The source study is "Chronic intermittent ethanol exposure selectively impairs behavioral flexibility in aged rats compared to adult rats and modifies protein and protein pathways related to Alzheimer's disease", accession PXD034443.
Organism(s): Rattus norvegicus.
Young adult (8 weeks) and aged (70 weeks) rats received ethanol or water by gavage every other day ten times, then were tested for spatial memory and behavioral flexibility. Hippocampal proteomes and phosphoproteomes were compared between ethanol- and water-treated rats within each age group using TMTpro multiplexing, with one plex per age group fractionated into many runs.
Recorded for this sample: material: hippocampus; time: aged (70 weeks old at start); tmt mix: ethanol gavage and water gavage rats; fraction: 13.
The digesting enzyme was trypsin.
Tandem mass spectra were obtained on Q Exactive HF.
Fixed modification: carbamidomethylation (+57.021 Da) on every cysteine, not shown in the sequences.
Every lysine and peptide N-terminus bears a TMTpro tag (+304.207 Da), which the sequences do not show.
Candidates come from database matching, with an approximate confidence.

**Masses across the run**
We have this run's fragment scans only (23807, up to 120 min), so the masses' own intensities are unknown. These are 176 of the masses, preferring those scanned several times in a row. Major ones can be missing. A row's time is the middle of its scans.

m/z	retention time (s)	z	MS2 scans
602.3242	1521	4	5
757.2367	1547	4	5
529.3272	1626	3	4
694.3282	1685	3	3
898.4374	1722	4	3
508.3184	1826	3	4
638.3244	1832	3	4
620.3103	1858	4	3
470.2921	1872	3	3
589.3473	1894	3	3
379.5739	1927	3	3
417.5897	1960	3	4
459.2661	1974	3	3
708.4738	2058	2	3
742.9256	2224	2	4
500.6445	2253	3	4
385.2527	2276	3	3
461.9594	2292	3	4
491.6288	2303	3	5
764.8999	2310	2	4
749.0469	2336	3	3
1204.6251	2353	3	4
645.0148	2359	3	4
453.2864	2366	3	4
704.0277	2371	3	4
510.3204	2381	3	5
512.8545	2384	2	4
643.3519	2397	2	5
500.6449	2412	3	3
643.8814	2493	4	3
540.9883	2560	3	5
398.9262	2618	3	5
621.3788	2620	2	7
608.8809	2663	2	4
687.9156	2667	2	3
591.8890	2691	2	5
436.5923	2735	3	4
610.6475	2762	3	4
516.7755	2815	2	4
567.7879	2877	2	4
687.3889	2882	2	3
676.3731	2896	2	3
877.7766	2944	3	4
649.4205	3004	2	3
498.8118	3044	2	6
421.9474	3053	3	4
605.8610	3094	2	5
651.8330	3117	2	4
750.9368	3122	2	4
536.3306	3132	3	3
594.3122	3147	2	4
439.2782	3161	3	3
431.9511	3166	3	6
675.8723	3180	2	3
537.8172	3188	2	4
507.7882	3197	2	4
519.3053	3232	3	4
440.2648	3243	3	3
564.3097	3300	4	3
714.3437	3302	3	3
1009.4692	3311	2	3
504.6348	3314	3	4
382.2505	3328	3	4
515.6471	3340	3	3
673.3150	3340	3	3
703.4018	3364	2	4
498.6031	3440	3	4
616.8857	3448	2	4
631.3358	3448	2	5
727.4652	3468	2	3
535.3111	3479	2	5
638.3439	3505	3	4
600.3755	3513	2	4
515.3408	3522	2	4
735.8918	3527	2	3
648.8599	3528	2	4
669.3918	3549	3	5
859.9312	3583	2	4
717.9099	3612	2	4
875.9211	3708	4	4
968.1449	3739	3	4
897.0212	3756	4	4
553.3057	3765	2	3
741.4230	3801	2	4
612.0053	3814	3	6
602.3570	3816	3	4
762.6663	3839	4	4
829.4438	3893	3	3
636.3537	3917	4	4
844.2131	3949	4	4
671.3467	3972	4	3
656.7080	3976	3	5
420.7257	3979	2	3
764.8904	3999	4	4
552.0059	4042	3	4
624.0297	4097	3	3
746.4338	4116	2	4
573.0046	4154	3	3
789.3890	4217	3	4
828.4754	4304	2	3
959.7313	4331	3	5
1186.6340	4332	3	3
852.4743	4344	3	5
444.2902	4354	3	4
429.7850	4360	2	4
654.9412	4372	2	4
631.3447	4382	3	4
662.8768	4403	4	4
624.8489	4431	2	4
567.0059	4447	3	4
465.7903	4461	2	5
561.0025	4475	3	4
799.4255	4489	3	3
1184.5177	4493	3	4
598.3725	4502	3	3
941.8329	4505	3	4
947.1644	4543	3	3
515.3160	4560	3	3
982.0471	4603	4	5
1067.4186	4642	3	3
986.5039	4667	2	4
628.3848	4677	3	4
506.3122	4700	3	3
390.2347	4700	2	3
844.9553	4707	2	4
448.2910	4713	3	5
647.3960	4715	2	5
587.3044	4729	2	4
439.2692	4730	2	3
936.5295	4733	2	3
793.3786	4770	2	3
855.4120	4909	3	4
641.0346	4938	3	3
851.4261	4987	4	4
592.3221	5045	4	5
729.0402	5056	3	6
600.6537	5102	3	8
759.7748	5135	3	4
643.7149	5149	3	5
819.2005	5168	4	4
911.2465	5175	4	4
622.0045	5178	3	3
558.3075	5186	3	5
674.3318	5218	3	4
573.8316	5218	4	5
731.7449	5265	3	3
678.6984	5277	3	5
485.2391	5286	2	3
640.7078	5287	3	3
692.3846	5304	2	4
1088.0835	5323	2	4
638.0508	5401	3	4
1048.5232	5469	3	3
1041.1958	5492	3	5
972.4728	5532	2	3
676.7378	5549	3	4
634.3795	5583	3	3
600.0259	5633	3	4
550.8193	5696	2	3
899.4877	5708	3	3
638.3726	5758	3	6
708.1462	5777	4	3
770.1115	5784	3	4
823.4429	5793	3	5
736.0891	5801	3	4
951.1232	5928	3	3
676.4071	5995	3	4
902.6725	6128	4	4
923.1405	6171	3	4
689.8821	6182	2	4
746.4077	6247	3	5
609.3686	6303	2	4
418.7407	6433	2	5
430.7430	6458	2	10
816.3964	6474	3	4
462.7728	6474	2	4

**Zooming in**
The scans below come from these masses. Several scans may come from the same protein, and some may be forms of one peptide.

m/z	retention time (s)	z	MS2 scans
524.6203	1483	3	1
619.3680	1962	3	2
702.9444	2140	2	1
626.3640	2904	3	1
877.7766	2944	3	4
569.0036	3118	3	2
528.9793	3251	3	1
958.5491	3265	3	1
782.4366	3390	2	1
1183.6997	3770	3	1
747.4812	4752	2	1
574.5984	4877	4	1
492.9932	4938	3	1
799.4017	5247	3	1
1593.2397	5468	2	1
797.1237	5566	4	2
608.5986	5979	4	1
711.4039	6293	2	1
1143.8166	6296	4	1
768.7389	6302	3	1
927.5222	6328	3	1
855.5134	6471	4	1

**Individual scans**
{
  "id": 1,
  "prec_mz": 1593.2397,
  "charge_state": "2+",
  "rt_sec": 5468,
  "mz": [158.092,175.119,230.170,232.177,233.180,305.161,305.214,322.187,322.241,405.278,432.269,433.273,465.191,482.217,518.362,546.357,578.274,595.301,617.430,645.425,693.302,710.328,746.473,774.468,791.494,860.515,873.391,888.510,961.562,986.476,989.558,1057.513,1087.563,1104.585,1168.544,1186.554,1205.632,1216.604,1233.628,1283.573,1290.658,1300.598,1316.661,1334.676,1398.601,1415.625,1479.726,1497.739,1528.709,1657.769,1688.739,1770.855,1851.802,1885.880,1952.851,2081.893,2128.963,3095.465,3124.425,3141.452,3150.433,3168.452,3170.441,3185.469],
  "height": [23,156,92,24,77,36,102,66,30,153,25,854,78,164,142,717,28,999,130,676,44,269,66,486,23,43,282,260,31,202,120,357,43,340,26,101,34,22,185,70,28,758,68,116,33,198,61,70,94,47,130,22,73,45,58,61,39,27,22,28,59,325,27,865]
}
Peak labels: 158.09 y1-NH3 | 175.12 y1 | 305.16 y2-NH3 | 305.21 tag ion | 322.19 y2 | 405.28 a1 | 433.27 b1 | 465.19 y3-NH3 | 482.22 y3 | 518.36 a2 | 546.36 b2 | 578.27 y4-NH3 | 595.30 y4 | 617.43 a3 | 645.43 b3 | 693.30 y5-NH3 | 710.33 y5 | 746.47 a4 | 774.47 b4 | 860.52 a5 | 873.39 y6 | 888.51 b5 | 961.56 a6 | 986.48 y7 | 989.56 b6 | 1057.51 y8 | 1087.56 b7-NH3 | 1104.59 b7 | 1168.54 y9-H2O | 1186.55 y9 | 1205.63 a8 | 1216.60 b8-NH3 | 1233.63 b8 | 1283.57 y10-NH3 | 1300.60 y10 | 1316.66 b9-H2O | 1334.68 b9 | 1398.60 y11-NH3 | 1415.63 y11 | 1479.73 b10-H2O | 1497.74 b10 | 1528.71 y12 | 1657.77 b11 | 1688.74 y13 | 1770.86 b12 | 1851.80 y14 | 1885.88 b13 | 1952.85 y15 | 2081.89 y16 | 2128.96 b15 | 3185.47 precursor
Candidates, best first:
* QLVENTDETYCIDNEALYDICFR, 99%

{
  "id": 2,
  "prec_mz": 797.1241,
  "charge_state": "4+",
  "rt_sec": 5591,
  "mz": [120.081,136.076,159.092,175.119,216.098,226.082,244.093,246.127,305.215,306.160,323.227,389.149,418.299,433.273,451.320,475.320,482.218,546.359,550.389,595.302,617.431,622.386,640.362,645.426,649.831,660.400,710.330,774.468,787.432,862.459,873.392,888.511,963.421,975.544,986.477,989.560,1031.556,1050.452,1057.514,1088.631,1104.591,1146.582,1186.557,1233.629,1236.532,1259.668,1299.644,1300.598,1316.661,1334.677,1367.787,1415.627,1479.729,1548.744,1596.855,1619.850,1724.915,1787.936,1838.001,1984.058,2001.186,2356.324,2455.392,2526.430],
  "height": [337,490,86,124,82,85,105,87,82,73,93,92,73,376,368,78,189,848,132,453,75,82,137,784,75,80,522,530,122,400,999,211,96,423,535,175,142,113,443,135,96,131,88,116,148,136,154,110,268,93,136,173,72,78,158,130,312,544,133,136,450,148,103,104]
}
Same neutral mass as scan 1, in a different charge state, but 2 min later. Recurring here: that scan's y4, y5, y6, y7, y8, y9, y10 and y11.
Peak labels: 120.08 immonium F | 136.08 immonium Y | 175.12 y1 | 216.10 internal-NT | 226.08 internal-EN-H2O | 244.09 internal-EN | 305.22 tag ion | 389.15 internal-CID | 433.27 b1 | 482.22 y3 | 546.36 b2 | 595.30 y4 | 617.43 a3 | 645.43 b3 | 710.33 y5 | 774.47 b4 | 873.39 y6 | 888.51 b5 | 986.48 y7 | 989.56 b6 | 1057.51 y8 | 1104.59 b7 | 1186.56 y9 | 1233.63 b8 | 1300.60 y10 | 1316.66 b9-H2O | 1334.68 b9 | 1415.63 y11 | 1479.73 b10-H2O
Candidates, best first:
* QLVENTDETYCIDNEALYDICFR, 99%

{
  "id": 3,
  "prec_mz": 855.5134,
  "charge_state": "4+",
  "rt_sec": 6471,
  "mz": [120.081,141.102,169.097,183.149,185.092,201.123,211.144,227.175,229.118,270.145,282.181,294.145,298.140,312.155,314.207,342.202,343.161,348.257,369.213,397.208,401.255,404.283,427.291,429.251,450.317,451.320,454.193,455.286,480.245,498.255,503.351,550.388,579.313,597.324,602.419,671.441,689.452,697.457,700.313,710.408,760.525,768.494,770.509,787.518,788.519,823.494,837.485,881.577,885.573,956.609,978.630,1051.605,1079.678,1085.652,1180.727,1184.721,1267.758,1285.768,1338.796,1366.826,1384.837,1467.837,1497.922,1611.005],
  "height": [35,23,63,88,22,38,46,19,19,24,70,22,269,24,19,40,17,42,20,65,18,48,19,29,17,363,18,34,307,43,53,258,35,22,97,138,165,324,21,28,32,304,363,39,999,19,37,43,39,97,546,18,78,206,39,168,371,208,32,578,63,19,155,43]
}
Peak labels: 120.08 immonium F | 141.10 internal-PA-CO | 169.10 internal-PA | 183.15 internal-PI-CO | 201.12 internal-VT | 211.14 internal-PI | 227.18 internal-IL | 229.12 internal-EV | 282.18 internal-PIA | 298.14 internal-PAE | 314.21 internal-TVI | 342.20 internal-LLD | 397.21 internal-VPAE | 404.28 b1 | 427.29 internal-TVIL | 429.25 internal-PIAF | 451.32 y1 | 455.29 internal-ILLD | 498.26 internal-PAEVT | 503.35 b2 | 550.39 y2 | 597.32 internal-PAEVTV | 602.42 b3 | 671.44 b4-H2O | 689.45 b4 | 697.46 y3 | 760.53 a5 | 768.49 y4 | 770.51 b5-H2O | 788.52 b5 | 881.58 y5 | 885.57 b6 | 956.61 b7 | 978.63 y6 | 1079.68 y7 | 1085.65 b8 | 1180.73 y8 | 1184.72 b9 | 1285.77 b10 | 1338.80 y10 | 1366.83 b11-H2O | 1384.84 b11 | 1467.84 y11 | 1497.92 b12 | 1611.01 b13
Candidates, best first:
* VVVSVPAEVTVILLDIEGTTTPIAFVK, 99%

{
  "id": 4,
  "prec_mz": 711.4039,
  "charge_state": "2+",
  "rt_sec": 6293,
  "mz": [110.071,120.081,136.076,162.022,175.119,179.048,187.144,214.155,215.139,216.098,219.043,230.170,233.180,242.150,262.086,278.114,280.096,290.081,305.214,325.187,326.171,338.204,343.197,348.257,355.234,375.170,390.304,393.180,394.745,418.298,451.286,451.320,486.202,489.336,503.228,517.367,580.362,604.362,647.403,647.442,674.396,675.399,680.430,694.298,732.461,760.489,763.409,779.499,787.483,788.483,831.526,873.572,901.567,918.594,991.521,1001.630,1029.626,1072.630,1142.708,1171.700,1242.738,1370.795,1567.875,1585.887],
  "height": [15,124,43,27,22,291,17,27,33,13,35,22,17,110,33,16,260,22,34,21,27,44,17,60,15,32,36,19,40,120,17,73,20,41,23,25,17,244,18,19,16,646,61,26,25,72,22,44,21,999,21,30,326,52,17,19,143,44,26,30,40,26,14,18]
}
Peak labels: 179.05 y1 | 187.14 internal-LT-CO | 214.16 internal-LQ-CO | 215.14 internal-LT | 242.15 internal-LQ | 262.09 y2-H2O | 280.10 y2 | 305.21 tag ion | 325.19 internal-QLT-H2O | 343.20 internal-QLT | 355.23 internal-LLQ | 375.17 y3-H2O | 390.30 a1 | 393.18 y3 | 418.30 b1 | 489.34 b2 | 503.23 y4-H2O | 604.36 b3 | 647.40 a4 | 675.40 b4 | 760.49 a5 | 788.48 b5 | 873.57 a6 | 901.57 b6 | 1001.63 a7 | 1029.63 b7 | 1142.71 b8
Candidates, best first:
* IADALLQLTC, 99%

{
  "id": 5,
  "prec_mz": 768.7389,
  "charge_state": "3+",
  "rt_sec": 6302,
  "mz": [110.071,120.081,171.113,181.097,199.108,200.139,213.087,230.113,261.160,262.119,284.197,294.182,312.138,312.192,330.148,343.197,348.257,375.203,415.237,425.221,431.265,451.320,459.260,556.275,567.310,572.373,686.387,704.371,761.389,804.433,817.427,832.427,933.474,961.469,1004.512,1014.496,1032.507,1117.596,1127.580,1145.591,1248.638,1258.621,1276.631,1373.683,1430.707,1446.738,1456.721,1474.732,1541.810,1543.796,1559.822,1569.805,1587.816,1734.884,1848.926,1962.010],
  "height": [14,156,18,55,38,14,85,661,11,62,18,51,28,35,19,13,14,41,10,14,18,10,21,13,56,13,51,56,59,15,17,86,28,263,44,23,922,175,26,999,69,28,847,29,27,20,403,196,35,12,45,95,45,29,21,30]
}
Peak labels: 110.07 immonium H | 120.08 immonium F | 171.11 internal-PT-CO | 181.10 internal-PT-H2O | 199.11 internal-PT | 213.09 y2-NH3 | 230.11 y2 | 261.16 internal-IF | 262.12 internal-FN | 294.18 internal-PTI-H2O | 312.14 internal-MPT-H2O | 312.19 internal-PTI | 330.15 internal-MPT | 343.20 y3 | 375.20 internal-IFN | 459.26 internal-PTIF | 567.31 b2 | 686.39 internal-PTIFNL | 704.37 b3 | 761.39 b4 | 804.43 a5 | 832.43 b5 | 933.47 a6 | 961.47 b6 | 1004.51 a7 | 1014.50 b7-H2O | 1032.51 b7 | 1117.60 a8 | 1127.58 b8-H2O | 1145.59 b8 | 1248.64 a9 | 1258.62 b9-H2O | 1276.63 b9 | 1373.68 b10 | 1446.74 a11 | 1456.72 b11-H2O | 1474.73 b11 | 1559.82 a12 | 1569.81 b12-H2O | 1587.82 b12 | 1734.88 b13 | 1848.93 b14 | 1962.01 b15
Candidates, best first:
* FDHGAEAIMPTIFNLIPN, 99%

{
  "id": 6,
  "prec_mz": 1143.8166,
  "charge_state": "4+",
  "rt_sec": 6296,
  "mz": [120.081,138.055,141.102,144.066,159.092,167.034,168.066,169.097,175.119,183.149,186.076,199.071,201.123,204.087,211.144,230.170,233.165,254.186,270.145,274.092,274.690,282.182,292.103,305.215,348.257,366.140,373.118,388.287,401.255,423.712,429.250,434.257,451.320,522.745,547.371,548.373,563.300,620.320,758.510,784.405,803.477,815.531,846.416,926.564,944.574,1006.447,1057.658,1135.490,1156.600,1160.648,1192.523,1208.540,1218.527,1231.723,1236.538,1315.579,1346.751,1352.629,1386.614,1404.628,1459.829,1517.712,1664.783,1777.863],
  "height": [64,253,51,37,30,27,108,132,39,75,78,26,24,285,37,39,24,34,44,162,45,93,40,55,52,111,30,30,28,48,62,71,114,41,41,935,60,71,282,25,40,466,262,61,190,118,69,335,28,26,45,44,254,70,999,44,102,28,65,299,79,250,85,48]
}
Peak labels: 120.08 immonium F | 141.10 internal-PA-CO | 169.10 internal-PA | 183.15 internal-PL-CO | 201.12 internal-IS | 211.14 internal-PL | 270.15 internal-TPA | 274.69 y2^2 | 282.18 internal-PAI | 305.22 tag ion | 429.25 internal-PAIF | 434.26 b1 | 451.32 y1 | 548.37 y2 | 563.30 b2 | 620.32 b3 | 758.51 y4 | 815.53 y5 | 846.42 b5 | 926.56 y6-H2O | 944.57 y6 | 1006.45 b6 | 1057.66 y7 | 1135.49 b7 | 1208.54 a8 | 1218.53 b8-H2O | 1231.72 y9 | 1236.54 b8 | 1315.58 b9-H2O | 1346.75 y10 | 1386.61 b10-H2O | 1404.63 b10 | 1459.83 y11 | 1517.71 b11 | 1664.78 b12 | 1777.86 b13
Candidates, best first:
* EEGPECETPAIFISMDDDSGLAETTLLDSSLEGPLPK, 99%

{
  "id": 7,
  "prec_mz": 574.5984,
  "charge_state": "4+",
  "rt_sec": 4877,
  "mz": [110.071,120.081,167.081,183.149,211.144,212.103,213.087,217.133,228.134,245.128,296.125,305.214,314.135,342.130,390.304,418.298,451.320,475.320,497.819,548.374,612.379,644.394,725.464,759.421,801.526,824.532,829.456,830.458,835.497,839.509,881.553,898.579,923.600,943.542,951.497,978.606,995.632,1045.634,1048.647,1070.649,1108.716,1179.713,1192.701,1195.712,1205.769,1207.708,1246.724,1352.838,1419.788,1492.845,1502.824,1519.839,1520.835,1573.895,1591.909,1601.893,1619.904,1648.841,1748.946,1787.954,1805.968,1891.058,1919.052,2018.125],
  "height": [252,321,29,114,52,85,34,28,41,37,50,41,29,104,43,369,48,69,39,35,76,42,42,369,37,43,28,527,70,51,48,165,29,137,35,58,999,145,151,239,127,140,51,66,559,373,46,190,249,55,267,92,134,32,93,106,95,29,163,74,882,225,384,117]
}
Peak labels: 120.08 immonium F | 183.15 internal-PL-CO | 211.14 internal-PL | 217.13 internal-FP-CO | 245.13 internal-FP | 305.21 tag ion | 342.13 internal-PED | 390.30 a1 | 418.30 b1 | 451.32 y1 | 548.37 y2 | 644.39 b3 | 759.42 b4 | 801.53 y4 | 830.46 b5 | 881.55 y5-NH3 | 898.58 y5 | 943.54 b6 | 978.61 y6-NH3 | 995.63 y6 | 1108.72 y7 | 1205.77 y8 | 1352.84 y9 | 1573.90 b12-H2O | 1591.91 b12
Candidates, best first:
* LPEDAIFPLPPPRPK, 99%

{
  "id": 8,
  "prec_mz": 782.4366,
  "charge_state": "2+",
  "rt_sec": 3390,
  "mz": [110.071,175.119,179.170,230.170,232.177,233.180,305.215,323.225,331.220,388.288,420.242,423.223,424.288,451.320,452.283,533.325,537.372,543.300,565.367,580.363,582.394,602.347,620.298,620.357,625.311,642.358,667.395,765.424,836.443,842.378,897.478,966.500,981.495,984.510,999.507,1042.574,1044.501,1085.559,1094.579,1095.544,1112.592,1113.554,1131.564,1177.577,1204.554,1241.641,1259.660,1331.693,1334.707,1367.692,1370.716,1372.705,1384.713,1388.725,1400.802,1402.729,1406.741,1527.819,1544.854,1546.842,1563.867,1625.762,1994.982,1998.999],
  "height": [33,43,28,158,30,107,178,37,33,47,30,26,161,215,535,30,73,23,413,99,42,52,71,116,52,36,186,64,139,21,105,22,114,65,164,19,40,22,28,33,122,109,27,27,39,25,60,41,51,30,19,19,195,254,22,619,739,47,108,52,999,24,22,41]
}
Peak labels: 305.22 tag ion | 424.29 a1 | 451.32 y1 | 452.28 b1 | 537.37 a2 | 565.37 b2 | 580.36 y2 | 667.40 y3 | 765.42 b3-H2O | 897.48 b4 | 966.50 b5-H2O | 981.50 y5-H2O | 984.51 b5 | 999.51 y5 | 1085.56 a6 | 1094.58 y6-H2O | 1095.54 b6-H2O | 1112.59 y6 | 1113.55 b6 | 1563.87 precursor
Candidates, best first:
* FIW(+31.99)NSEK, 90%

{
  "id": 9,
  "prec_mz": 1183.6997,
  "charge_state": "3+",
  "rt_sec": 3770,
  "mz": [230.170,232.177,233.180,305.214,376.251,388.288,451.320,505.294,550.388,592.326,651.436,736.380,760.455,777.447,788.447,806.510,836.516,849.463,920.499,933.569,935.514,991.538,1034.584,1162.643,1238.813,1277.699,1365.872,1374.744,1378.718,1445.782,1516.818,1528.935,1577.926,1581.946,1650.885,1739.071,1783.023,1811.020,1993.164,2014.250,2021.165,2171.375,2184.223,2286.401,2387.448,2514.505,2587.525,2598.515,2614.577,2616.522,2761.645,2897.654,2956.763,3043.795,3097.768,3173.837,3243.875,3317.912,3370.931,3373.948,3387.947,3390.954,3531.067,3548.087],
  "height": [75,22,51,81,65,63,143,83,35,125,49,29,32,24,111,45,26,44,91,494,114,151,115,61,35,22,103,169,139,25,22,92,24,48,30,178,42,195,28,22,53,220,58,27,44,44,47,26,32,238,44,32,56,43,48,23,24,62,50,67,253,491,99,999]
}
Peak labels: 305.21 tag ion | 376.25 b1 | 451.32 y1 | 505.29 b2 | 550.39 y2 | 592.33 b3 | 651.44 y3 | 760.46 a5 | 777.45 internal-QTDK | 788.45 b5 | 806.51 internal-KPIY | 836.52 y5 | 933.57 y6 | 935.51 b6 | 1034.58 b7 | 1162.64 b8 | 1365.87 y7 | 1378.72 b10 | 1528.94 y8 | 1739.07 y10 | 1783.02 a11 | 1811.02 b11 | 1993.16 a13 | 2021.17 b13 | 2171.38 y11 | 2184.22 b14 | 2286.40 y12 | 2387.45 y13 | 2598.52 b15-H2O | 2614.58 y15 | 2616.52 b15 | 2761.65 y16 | 3173.84 y20
Candidates, best first:
* AESPVFVQTDKPIYKPGQTVK, 99%

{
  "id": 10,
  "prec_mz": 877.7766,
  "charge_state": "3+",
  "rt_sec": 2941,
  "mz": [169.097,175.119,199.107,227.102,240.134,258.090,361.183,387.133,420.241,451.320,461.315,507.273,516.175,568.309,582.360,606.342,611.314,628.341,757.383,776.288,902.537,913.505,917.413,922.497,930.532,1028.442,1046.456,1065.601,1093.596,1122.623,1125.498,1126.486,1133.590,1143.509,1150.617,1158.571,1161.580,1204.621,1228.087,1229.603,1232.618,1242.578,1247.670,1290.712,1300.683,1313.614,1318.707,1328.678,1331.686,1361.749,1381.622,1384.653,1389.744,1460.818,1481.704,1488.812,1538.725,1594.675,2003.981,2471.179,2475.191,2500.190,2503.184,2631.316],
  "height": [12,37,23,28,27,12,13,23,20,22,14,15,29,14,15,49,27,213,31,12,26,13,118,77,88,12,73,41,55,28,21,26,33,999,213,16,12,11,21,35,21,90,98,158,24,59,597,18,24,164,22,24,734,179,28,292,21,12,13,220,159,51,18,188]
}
Peak labels: 169.10 internal-PA | 175.12 y1 | 199.11 internal-PE-CO | 227.10 internal-PE | 240.13 internal-PAA | 361.18 y3 | 387.13 internal-PEC | 461.32 b1 | 516.18 internal-PECE | 611.31 y6-NH3 | 628.34 y6 | 757.38 y7 | 902.54 a6 | 913.51 b6-NH3 | 917.41 y8 | 930.53 b6 | 1028.44 y9-H2O | 1046.46 y9 | 1065.60 a7 | 1093.60 b7 | 1122.62 a8 | 1125.50 y10-H2O | 1126.49 y10-NH3 | 1133.59 b8-NH3 | 1143.51 y10 | 1150.62 b8 | 1242.58 y11 | 1247.67 b9 | 1290.71 a10 | 1313.61 y12 | 1318.71 b10 | 1361.75 a11 | 1384.65 y13 | 1389.74 b11 | 1460.82 a12 | 1481.70 y14 | 1488.81 b12 | 1538.73 y15 | 2003.98 b16 | 2631.32 precursor
Candidates, best first:
* RPVSGEYGPAAVPECEPGLGER, 99%

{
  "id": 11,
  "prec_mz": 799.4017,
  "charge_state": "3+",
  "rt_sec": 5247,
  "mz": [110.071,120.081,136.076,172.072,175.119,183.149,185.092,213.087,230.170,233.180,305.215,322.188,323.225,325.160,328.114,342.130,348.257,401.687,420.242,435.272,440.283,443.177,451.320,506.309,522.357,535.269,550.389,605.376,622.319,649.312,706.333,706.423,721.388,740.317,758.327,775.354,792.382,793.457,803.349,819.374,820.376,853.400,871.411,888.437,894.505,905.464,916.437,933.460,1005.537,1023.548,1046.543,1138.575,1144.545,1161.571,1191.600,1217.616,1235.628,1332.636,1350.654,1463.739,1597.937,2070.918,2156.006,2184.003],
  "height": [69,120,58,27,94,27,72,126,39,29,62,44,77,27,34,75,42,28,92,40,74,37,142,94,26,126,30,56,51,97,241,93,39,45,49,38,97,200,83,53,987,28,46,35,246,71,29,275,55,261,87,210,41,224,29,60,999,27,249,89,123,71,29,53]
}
Peak labels: 120.08 immonium F | 172.07 internal-NG | 175.12 y1 | 185.09 internal-DP-CO | 213.09 internal-DP | 305.22 tag ion | 322.19 y2 | 328.11 internal-DPD | 342.13 internal-PDE | 420.24 b1 | 435.27 y3 | 443.18 internal-PDET | 506.31 y4 | 535.27 b2 | 605.38 y5 | 649.31 b3 | 706.33 b4 | 706.42 y6 | 792.38 a5 | 793.46 y7 | 803.35 b5-NH3 | 820.38 b5 | 894.51 y8 | 905.46 a6 | 916.44 b6-NH3 | 933.46 b6 | 1005.54 y9-H2O | 1023.55 y9 | 1046.54 b7 | 1138.58 y10 | 1144.55 b8-NH3 | 1161.57 b8 | 1217.62 y11-H2O | 1235.63 y11 | 1332.64 y12-H2O | 1350.65 y12 | 1463.74 y13
Candidates, best first:
* DDNGNILDPDETSTVALFR, 99%

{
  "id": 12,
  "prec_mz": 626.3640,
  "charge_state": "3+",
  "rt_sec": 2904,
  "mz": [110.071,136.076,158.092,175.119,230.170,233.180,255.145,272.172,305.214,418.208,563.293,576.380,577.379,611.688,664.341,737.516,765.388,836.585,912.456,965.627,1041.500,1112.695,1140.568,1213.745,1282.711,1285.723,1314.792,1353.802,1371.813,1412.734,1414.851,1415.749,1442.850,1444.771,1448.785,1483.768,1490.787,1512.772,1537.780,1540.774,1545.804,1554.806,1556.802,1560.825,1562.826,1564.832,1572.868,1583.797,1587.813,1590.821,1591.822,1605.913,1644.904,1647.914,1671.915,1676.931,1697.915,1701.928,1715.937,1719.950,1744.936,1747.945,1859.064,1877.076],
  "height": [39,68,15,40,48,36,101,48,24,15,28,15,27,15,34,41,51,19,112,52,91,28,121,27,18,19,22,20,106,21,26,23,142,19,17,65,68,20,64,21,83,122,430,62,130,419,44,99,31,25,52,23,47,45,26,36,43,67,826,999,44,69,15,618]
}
Peak labels: 136.08 immonium Y | 158.09 y1-NH3 | 175.12 y1 | 255.15 y2-NH3 | 272.17 y2 | 305.21 tag ion | 418.21 y3-NH3 | 563.29 y5 | 664.34 y6 | 737.52 b1 | 765.39 y7 | 836.59 b2 | 912.46 y8 | 965.63 b3 | 1041.50 y9 | 1112.70 b4 | 1140.57 y10 | 1213.75 b5 | 1314.79 b6 | 1353.80 b7-H2O | 1371.81 b7 | 1414.85 a8 | 1442.85 b8 | 1605.91 b9 | 1877.08 precursor
Candidates, best first:
* KVEFTTGAYPR, 99%

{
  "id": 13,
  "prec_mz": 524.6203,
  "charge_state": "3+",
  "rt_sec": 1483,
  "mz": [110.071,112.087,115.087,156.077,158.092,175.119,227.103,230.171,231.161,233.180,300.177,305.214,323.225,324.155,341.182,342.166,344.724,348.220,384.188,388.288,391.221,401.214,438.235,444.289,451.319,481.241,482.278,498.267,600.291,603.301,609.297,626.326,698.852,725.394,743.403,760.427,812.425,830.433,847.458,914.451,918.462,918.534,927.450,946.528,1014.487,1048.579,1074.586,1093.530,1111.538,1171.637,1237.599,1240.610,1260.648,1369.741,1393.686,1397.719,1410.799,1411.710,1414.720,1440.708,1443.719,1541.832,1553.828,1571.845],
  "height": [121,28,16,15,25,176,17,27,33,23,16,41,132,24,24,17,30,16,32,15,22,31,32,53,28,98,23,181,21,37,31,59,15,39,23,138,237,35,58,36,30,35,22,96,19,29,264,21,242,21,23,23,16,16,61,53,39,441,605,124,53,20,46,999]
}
Peak labels: 112.09 immonium R-NH3 | 158.09 y1-NH3 | 175.12 y1 | 231.16 b1^2 | 305.21 tag ion | 324.16 internal-PPE | 384.19 y3-NH3 | 401.21 y3 | 481.24 y4-NH3 | 498.27 y4 | 609.30 y5-NH3 | 626.33 y5 | 725.39 y6 | 743.40 b4-NH3 | 760.43 b4 | 812.43 y7 | 830.43 b5-NH3 | 847.46 b5 | 918.53 a6 | 927.45 y8 | 946.53 b6 | 1014.49 y9 | 1074.59 b7 | 1093.53 y10-H2O | 1111.54 y10 | 1171.64 b8 | 1571.85 precursor
Candidates, best first:
* RPSDSVQPPER, 99%

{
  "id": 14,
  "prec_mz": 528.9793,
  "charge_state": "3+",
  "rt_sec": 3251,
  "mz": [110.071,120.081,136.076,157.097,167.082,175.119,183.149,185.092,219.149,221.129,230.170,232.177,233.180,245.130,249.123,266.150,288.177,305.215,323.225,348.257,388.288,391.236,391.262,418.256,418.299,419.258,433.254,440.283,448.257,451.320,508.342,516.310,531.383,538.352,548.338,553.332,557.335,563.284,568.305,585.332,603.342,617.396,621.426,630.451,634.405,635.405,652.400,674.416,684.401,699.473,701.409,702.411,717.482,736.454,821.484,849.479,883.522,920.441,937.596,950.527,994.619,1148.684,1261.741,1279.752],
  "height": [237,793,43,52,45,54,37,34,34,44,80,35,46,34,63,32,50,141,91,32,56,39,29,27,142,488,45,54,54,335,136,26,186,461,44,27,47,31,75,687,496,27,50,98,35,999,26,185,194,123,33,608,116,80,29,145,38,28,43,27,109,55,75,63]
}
Peak labels: 120.08 immonium F | 157.10 internal-PS-CO | 167.08 internal-PS-H2O | 185.09 internal-PS | 221.13 internal-FT-CO | 249.12 internal-FT | 305.22 tag ion | 391.26 a1 | 419.26 b1 | 451.32 y1 | 516.31 b2 | 538.35 y2 | 585.33 b3-H2O | 603.34 b3 | 617.40 y3-H2O | 635.41 y3 | 674.42 a4 | 684.40 b4-H2O | 702.41 b4 | 736.45 y4 | 821.48 a5 | 849.48 b5 | 883.52 y5 | 950.53 b6
Candidates, best first:
* NPSVFTPSK, 99%

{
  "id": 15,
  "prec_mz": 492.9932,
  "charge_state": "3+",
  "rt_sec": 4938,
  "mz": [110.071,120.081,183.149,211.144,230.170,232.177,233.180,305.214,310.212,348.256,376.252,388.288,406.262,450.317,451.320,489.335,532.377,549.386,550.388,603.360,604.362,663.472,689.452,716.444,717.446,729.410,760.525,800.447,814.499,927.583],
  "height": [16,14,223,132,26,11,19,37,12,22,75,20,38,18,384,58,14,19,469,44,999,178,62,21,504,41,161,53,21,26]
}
Peak labels: 183.15 internal-IP-CO | 211.14 internal-IP | 305.21 tag ion | 310.21 internal-PLV | 348.26 a1 | 376.25 b1 | 451.32 y1 | 489.34 b2 | 532.38 y2-H2O | 550.39 y2 | 604.36 b3 | 663.47 y3 | 689.45 a4 | 717.45 b4 | 760.53 y4 | 814.50 b5 | 927.58 b6
Candidates, best first:
* ALDIPLVK, 99%

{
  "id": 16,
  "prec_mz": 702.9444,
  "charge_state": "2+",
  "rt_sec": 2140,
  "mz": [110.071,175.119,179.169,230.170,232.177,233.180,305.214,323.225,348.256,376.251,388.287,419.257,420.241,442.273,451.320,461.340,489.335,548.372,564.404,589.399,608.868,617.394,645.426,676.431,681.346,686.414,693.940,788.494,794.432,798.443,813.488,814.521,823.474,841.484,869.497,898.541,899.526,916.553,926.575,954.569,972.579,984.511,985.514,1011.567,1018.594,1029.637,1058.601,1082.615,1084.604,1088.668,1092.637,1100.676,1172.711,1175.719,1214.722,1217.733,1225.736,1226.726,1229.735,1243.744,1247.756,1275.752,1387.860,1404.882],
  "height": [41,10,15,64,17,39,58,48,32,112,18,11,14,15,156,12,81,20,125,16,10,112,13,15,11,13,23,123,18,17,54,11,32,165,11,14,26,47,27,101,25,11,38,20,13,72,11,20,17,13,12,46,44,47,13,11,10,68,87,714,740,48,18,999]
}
Peak labels: 110.07 immonium H | 305.21 tag ion | 348.26 a1 | 376.25 b1 | 451.32 y1 | 461.34 a2 | 489.34 b2 | 564.40 y2 | 589.40 a3 | 617.39 b3 | 686.41 b4-H2O | 693.94 precursor-H2O^2 | 788.49 y4 | 813.49 a5 | 823.47 b5-H2O | 841.48 b5 | 898.54 y5-H2O | 899.53 y5-NH3 | 916.55 y5 | 926.58 a6 | 954.57 b6 | 1029.64 y6 | 1404.88 precursor
Candidates, best first:
* ALQSHLK, 95%

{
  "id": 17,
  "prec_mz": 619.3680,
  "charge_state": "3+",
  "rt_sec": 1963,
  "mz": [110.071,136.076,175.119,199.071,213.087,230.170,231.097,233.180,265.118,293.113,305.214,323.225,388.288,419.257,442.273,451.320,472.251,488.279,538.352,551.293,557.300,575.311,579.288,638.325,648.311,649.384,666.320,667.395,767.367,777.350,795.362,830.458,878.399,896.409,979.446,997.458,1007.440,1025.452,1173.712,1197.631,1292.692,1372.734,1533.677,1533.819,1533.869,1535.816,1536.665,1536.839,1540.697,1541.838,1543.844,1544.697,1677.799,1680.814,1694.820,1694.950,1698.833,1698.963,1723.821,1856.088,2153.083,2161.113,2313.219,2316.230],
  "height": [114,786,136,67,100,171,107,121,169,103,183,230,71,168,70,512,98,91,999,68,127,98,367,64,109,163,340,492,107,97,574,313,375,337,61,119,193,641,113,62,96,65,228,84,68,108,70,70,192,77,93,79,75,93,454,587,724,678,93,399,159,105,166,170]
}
Peak labels: no ion series assigned
Candidates, best first: unknown

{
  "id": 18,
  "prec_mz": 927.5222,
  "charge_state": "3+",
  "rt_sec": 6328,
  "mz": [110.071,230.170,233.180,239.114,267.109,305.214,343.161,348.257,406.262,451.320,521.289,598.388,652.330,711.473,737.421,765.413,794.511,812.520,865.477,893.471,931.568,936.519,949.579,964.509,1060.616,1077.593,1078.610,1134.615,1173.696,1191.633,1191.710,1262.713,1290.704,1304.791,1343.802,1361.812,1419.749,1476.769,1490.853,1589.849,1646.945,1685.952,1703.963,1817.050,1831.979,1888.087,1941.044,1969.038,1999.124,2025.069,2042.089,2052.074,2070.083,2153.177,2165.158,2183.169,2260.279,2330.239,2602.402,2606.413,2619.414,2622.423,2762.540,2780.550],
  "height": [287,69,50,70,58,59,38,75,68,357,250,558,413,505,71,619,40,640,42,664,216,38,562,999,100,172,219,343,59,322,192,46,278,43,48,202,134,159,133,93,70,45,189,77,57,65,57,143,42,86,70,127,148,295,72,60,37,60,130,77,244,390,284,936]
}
Peak labels: 110.07 immonium H | 239.11 internal-HT | 267.11 internal-EH | 305.21 tag ion | 343.16 internal-GGVE | 406.26 b1 | 451.32 y1 | 521.29 b2 | 598.39 y2 | 652.33 b3 | 711.47 y3 | 737.42 y10-NH3^2 | 765.41 b4 | 794.51 y4-H2O | 812.52 y4 | 865.48 a5 | 893.47 b5 | 931.57 y5-H2O | 936.52 a6 | 949.58 y5 | 964.51 b6 | 1060.62 y6-H2O | 1077.59 b7 | 1134.62 b8 | 1173.70 y7-H2O | 1191.63 b9 | 1191.71 y7 | 1262.71 a10 | 1290.70 b10 | 1304.79 y8 | 1343.80 y9-H2O | 1361.81 y9 | 1419.75 b11 | 1476.77 b12 | 1490.85 y10 | 1589.85 b13 | 1646.95 y12 | 1685.95 y13-H2O | 1703.96 y13 | 1817.05 y14 | 1831.98 b15 | 1888.09 y15 | 1941.04 a16 | 1969.04 b16 | 1999.12 y16-NH3 | 2042.09 a17 | 2052.07 b17-H2O | 2070.08 b17 | 2165.16 b18-H2O | 2183.17 b18 | 2260.28 y18 | 2330.24 b19 | 2780.55 precursor
Candidates, best first:
* TDMIQALGGVEGILEHTLFK, 99%

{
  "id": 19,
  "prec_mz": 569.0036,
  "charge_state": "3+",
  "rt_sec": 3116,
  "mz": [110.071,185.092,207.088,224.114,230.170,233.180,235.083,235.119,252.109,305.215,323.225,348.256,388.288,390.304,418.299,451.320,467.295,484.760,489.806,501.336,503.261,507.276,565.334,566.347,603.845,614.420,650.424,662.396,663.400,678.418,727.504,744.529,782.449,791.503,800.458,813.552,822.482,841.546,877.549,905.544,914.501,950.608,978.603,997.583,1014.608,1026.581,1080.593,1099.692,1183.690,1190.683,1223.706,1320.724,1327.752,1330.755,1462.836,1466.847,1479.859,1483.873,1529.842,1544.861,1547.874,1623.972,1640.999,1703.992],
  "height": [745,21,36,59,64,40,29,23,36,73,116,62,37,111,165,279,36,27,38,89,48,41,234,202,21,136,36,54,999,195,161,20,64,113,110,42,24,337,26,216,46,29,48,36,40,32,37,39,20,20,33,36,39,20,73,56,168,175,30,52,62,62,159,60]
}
Peak labels: 110.07 immonium H | 224.11 internal-NH-CO | 235.12 internal-HP | 252.11 internal-NH | 305.22 tag ion | 390.30 a1 | 418.30 b1 | 451.32 y1 | 501.34 b2-CH4SO | 565.33 b2 | 566.35 y2 | 614.42 b3-CH4SO | 650.42 a3 | 663.40 y3 | 678.42 b3 | 727.50 b4-CH4SO | 782.45 y4-H2O | 791.50 b4 | 800.46 y4 | 841.55 b5-CH4SO | 877.55 a5 | 905.54 b5 | 914.50 y5 | 978.60 b6-CH4SO | 1190.68 b8-CH4SO | 1223.71 y8-CH4SO
Candidates, best first:
* IM(+15.99)LLNHPDK, 80%
* IM(+15.99)ILNHPDK, 15%
The I/L forms fit the peaks equally well.

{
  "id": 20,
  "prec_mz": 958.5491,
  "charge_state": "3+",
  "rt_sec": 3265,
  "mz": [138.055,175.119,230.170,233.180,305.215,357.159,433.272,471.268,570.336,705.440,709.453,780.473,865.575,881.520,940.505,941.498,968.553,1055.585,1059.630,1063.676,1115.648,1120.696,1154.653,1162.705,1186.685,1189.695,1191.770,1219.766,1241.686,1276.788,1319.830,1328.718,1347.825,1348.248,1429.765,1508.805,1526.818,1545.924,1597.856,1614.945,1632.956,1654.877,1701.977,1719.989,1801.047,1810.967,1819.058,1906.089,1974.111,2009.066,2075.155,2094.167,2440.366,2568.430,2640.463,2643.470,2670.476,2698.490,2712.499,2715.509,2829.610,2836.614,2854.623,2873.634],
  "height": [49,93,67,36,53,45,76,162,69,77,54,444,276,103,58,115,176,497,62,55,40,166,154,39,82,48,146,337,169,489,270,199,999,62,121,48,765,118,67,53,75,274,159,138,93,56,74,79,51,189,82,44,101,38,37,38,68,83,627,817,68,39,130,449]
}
Peak labels: 175.12 y1 | 305.22 tag ion | 433.27 b1 | 471.27 y5 | 570.34 y6 | 780.47 y8 | 865.58 b2 | 881.52 y9 | 968.55 y10 | 1055.59 y11 | 1063.68 b4 | 1120.70 b5 | 1154.65 y12 | 1191.77 a6 | 1219.77 b6 | 1241.69 y13 | 1276.79 b7 | 1319.83 a8 | 1328.72 y14 | 1347.83 b8 | 1429.77 y15 | 1508.81 y16-H2O | 1526.82 y16 | 1545.92 b10 | 1597.86 y17 | 1614.95 b11-H2O | 1632.96 b11 | 1654.88 y18 | 1701.98 b12-H2O | 1719.99 b12 | 1801.05 b13-H2O | 1810.97 y20 | 1819.06 b13 | 1906.09 b14 | 2009.07 y22 | 2094.17 b16 | 2873.63 precursor
Candidates, best first:
* QKPTGVGAPTSSVSSTPLVGPAAR, 99%

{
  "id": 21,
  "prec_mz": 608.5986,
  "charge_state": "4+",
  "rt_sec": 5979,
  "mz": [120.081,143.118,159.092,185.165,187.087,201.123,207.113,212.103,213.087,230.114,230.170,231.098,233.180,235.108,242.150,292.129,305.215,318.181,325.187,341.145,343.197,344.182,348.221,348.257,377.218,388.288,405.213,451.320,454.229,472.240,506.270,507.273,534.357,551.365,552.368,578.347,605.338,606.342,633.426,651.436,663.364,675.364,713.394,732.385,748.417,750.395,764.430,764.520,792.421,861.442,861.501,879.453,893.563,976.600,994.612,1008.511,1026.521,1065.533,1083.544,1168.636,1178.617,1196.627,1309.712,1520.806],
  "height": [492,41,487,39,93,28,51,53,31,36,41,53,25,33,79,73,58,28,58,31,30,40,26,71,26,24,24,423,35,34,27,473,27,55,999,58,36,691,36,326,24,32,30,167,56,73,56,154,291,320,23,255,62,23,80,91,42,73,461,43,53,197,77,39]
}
Peak labels: 120.08 immonium F | 159.09 immonium W | 201.12 internal-VT | 207.11 internal-SF-CO | 212.10 internal-QT-H2O | 213.09 internal-TE-H2O | 230.11 internal-QT | 231.10 internal-TE | 235.11 internal-SF | 242.15 internal-LQ | 292.13 internal-SFG | 305.22 tag ion | 318.18 internal-FGI | 325.19 internal-LQT-H2O | 343.20 internal-LQT | 344.18 internal-TEL | 405.21 internal-SFGI | 451.32 y1 | 472.24 internal-LQTE | 507.27 b2 | 534.36 y2-H2O | 552.37 y2 | 578.35 a3 | 606.34 b3 | 633.43 y3-H2O | 651.44 y3 | 764.43 a4 | 764.52 y4 | 792.42 b4 | 861.44 b5-H2O | 879.45 b5 | 893.56 y5 | 976.60 y6-H2O | 994.61 y6 | 1008.51 b6-H2O | 1026.52 b6 | 1065.53 b7-H2O | 1083.54 b7 | 1168.64 a8 | 1178.62 b8-H2O | 1196.63 b8 | 1309.71 b9 | 1520.81 b11-H2O
Candidates, best first:
* SDVWSFGILQTELVTK, 99%

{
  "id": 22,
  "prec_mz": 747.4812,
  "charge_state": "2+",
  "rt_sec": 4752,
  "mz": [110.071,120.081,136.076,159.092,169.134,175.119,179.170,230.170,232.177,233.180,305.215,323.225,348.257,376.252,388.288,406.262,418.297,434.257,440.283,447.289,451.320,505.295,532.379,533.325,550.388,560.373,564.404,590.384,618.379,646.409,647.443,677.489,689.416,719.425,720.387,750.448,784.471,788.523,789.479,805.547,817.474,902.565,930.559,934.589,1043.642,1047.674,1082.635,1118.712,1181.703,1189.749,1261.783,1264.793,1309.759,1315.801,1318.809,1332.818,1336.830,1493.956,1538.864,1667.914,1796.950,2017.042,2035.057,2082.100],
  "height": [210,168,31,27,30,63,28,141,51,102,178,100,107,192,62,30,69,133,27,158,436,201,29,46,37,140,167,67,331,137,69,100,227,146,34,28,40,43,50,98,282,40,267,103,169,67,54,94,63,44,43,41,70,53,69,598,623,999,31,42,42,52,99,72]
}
Peak labels: 305.22 tag ion | 348.26 a1 | 376.25 b1 | 447.29 b2 | 451.32 y1 | 532.38 a3 | 560.37 b3 | 564.40 y2 | 677.49 y3 | 689.42 b4 | 788.52 y4-NH3 | 789.48 a5 | 805.55 y4 | 817.47 b5 | 902.57 a6 | 930.56 b6 | 934.59 y5 | 1043.64 b7 | 1047.67 y6 | 1118.71 y7 | 1493.96 precursor
Candidates, best first:
* AALEQLLK, 99%

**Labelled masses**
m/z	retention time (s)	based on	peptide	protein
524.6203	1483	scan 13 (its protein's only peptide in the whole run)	RPSDSVQPPER	Rtkn (rests on one peptide)
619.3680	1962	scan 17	unlabelled	-
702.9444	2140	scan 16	ALQSHLK	Clasp1
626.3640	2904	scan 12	KVEFTTGAYPR	Gabrb1
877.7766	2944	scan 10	RPVSGEYGPAAVPECEPGLGER	Fam169a
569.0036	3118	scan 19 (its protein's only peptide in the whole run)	IM(+15.99)LLNHPDK (I or L uncertain)	Dnajc19 (rests on one peptide)
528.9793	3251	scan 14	NPSVFTPSK	Dock5
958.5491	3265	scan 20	QKPTGVGAPTSSVSSTPLVGPAAR	Sympk
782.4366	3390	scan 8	FIW(+31.99)NSEK	Atp1b1
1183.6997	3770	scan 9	AESPVFVQTDKPIYKPGQTVK	A1m
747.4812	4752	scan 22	AALEQLLK	Sympk
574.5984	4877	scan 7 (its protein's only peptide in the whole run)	LPEDAIFPLPPPRPK	Gga1 (rests on one peptide)
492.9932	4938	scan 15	ALDIPLVK	Prpf8
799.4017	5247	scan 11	DDNGNILDPDETSTVALFR	Dock5
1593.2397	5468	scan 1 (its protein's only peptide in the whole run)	QLVENTDETYCIDNEALYDICFR	Tubb2b (or a close relative) (rests on one peptide)
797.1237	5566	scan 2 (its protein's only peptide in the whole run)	QLVENTDETYCIDNEALYDICFR	Tubb2b (or a close relative) (rests on one peptide)
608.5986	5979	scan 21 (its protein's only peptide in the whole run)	SDVWSFGILQTELVTK	Yes1 (rests on one peptide)
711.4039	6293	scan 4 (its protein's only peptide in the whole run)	IADALLQLTC	Inf2 (rests on one peptide)
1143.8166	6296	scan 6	EEGPECETPAIFISMDDDSGLAETTLLDSSLEGPLPK	Sympk
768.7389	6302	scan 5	FDHGAEAIMPTIFNLIPN	Clasp1
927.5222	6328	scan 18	TDMIQALGGVEGILEHTLFK	Prpf8
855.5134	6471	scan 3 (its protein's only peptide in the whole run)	VVVSVPAEVTVILLDIEGTTTPIAFVK	Enoph1 (rests on one peptide)

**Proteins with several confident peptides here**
- Scans 5 and 16: 2 peptides of Cytoplasmic linker associated protein 1 (Clasp1, F1LNQ9). These scans cover residues 403-420 and 535-541 of its 1578 residues.
- Scans 6, 20 and 22: 3 peptides of Symplekin scaffold protein (Sympk, A0A0G2K1E5). These scans cover residues 352-359, 1283-1306 and 1320-1356 of its 1398 residues.
- Scans 11 and 14: 2 peptides of Dedicator of cytokinesis 5 (Dock5, A0A8I5ZK89). These scans cover residues 167-185 and 605-613 of its 1868 residues.
- Scans 15 and 18: 2 peptides of Pre-mRNA-processing-splicing factor 8 (Prpf8, G3V6H2). These scans cover residues 421-428 and 1472-1491 of its 2335 residues.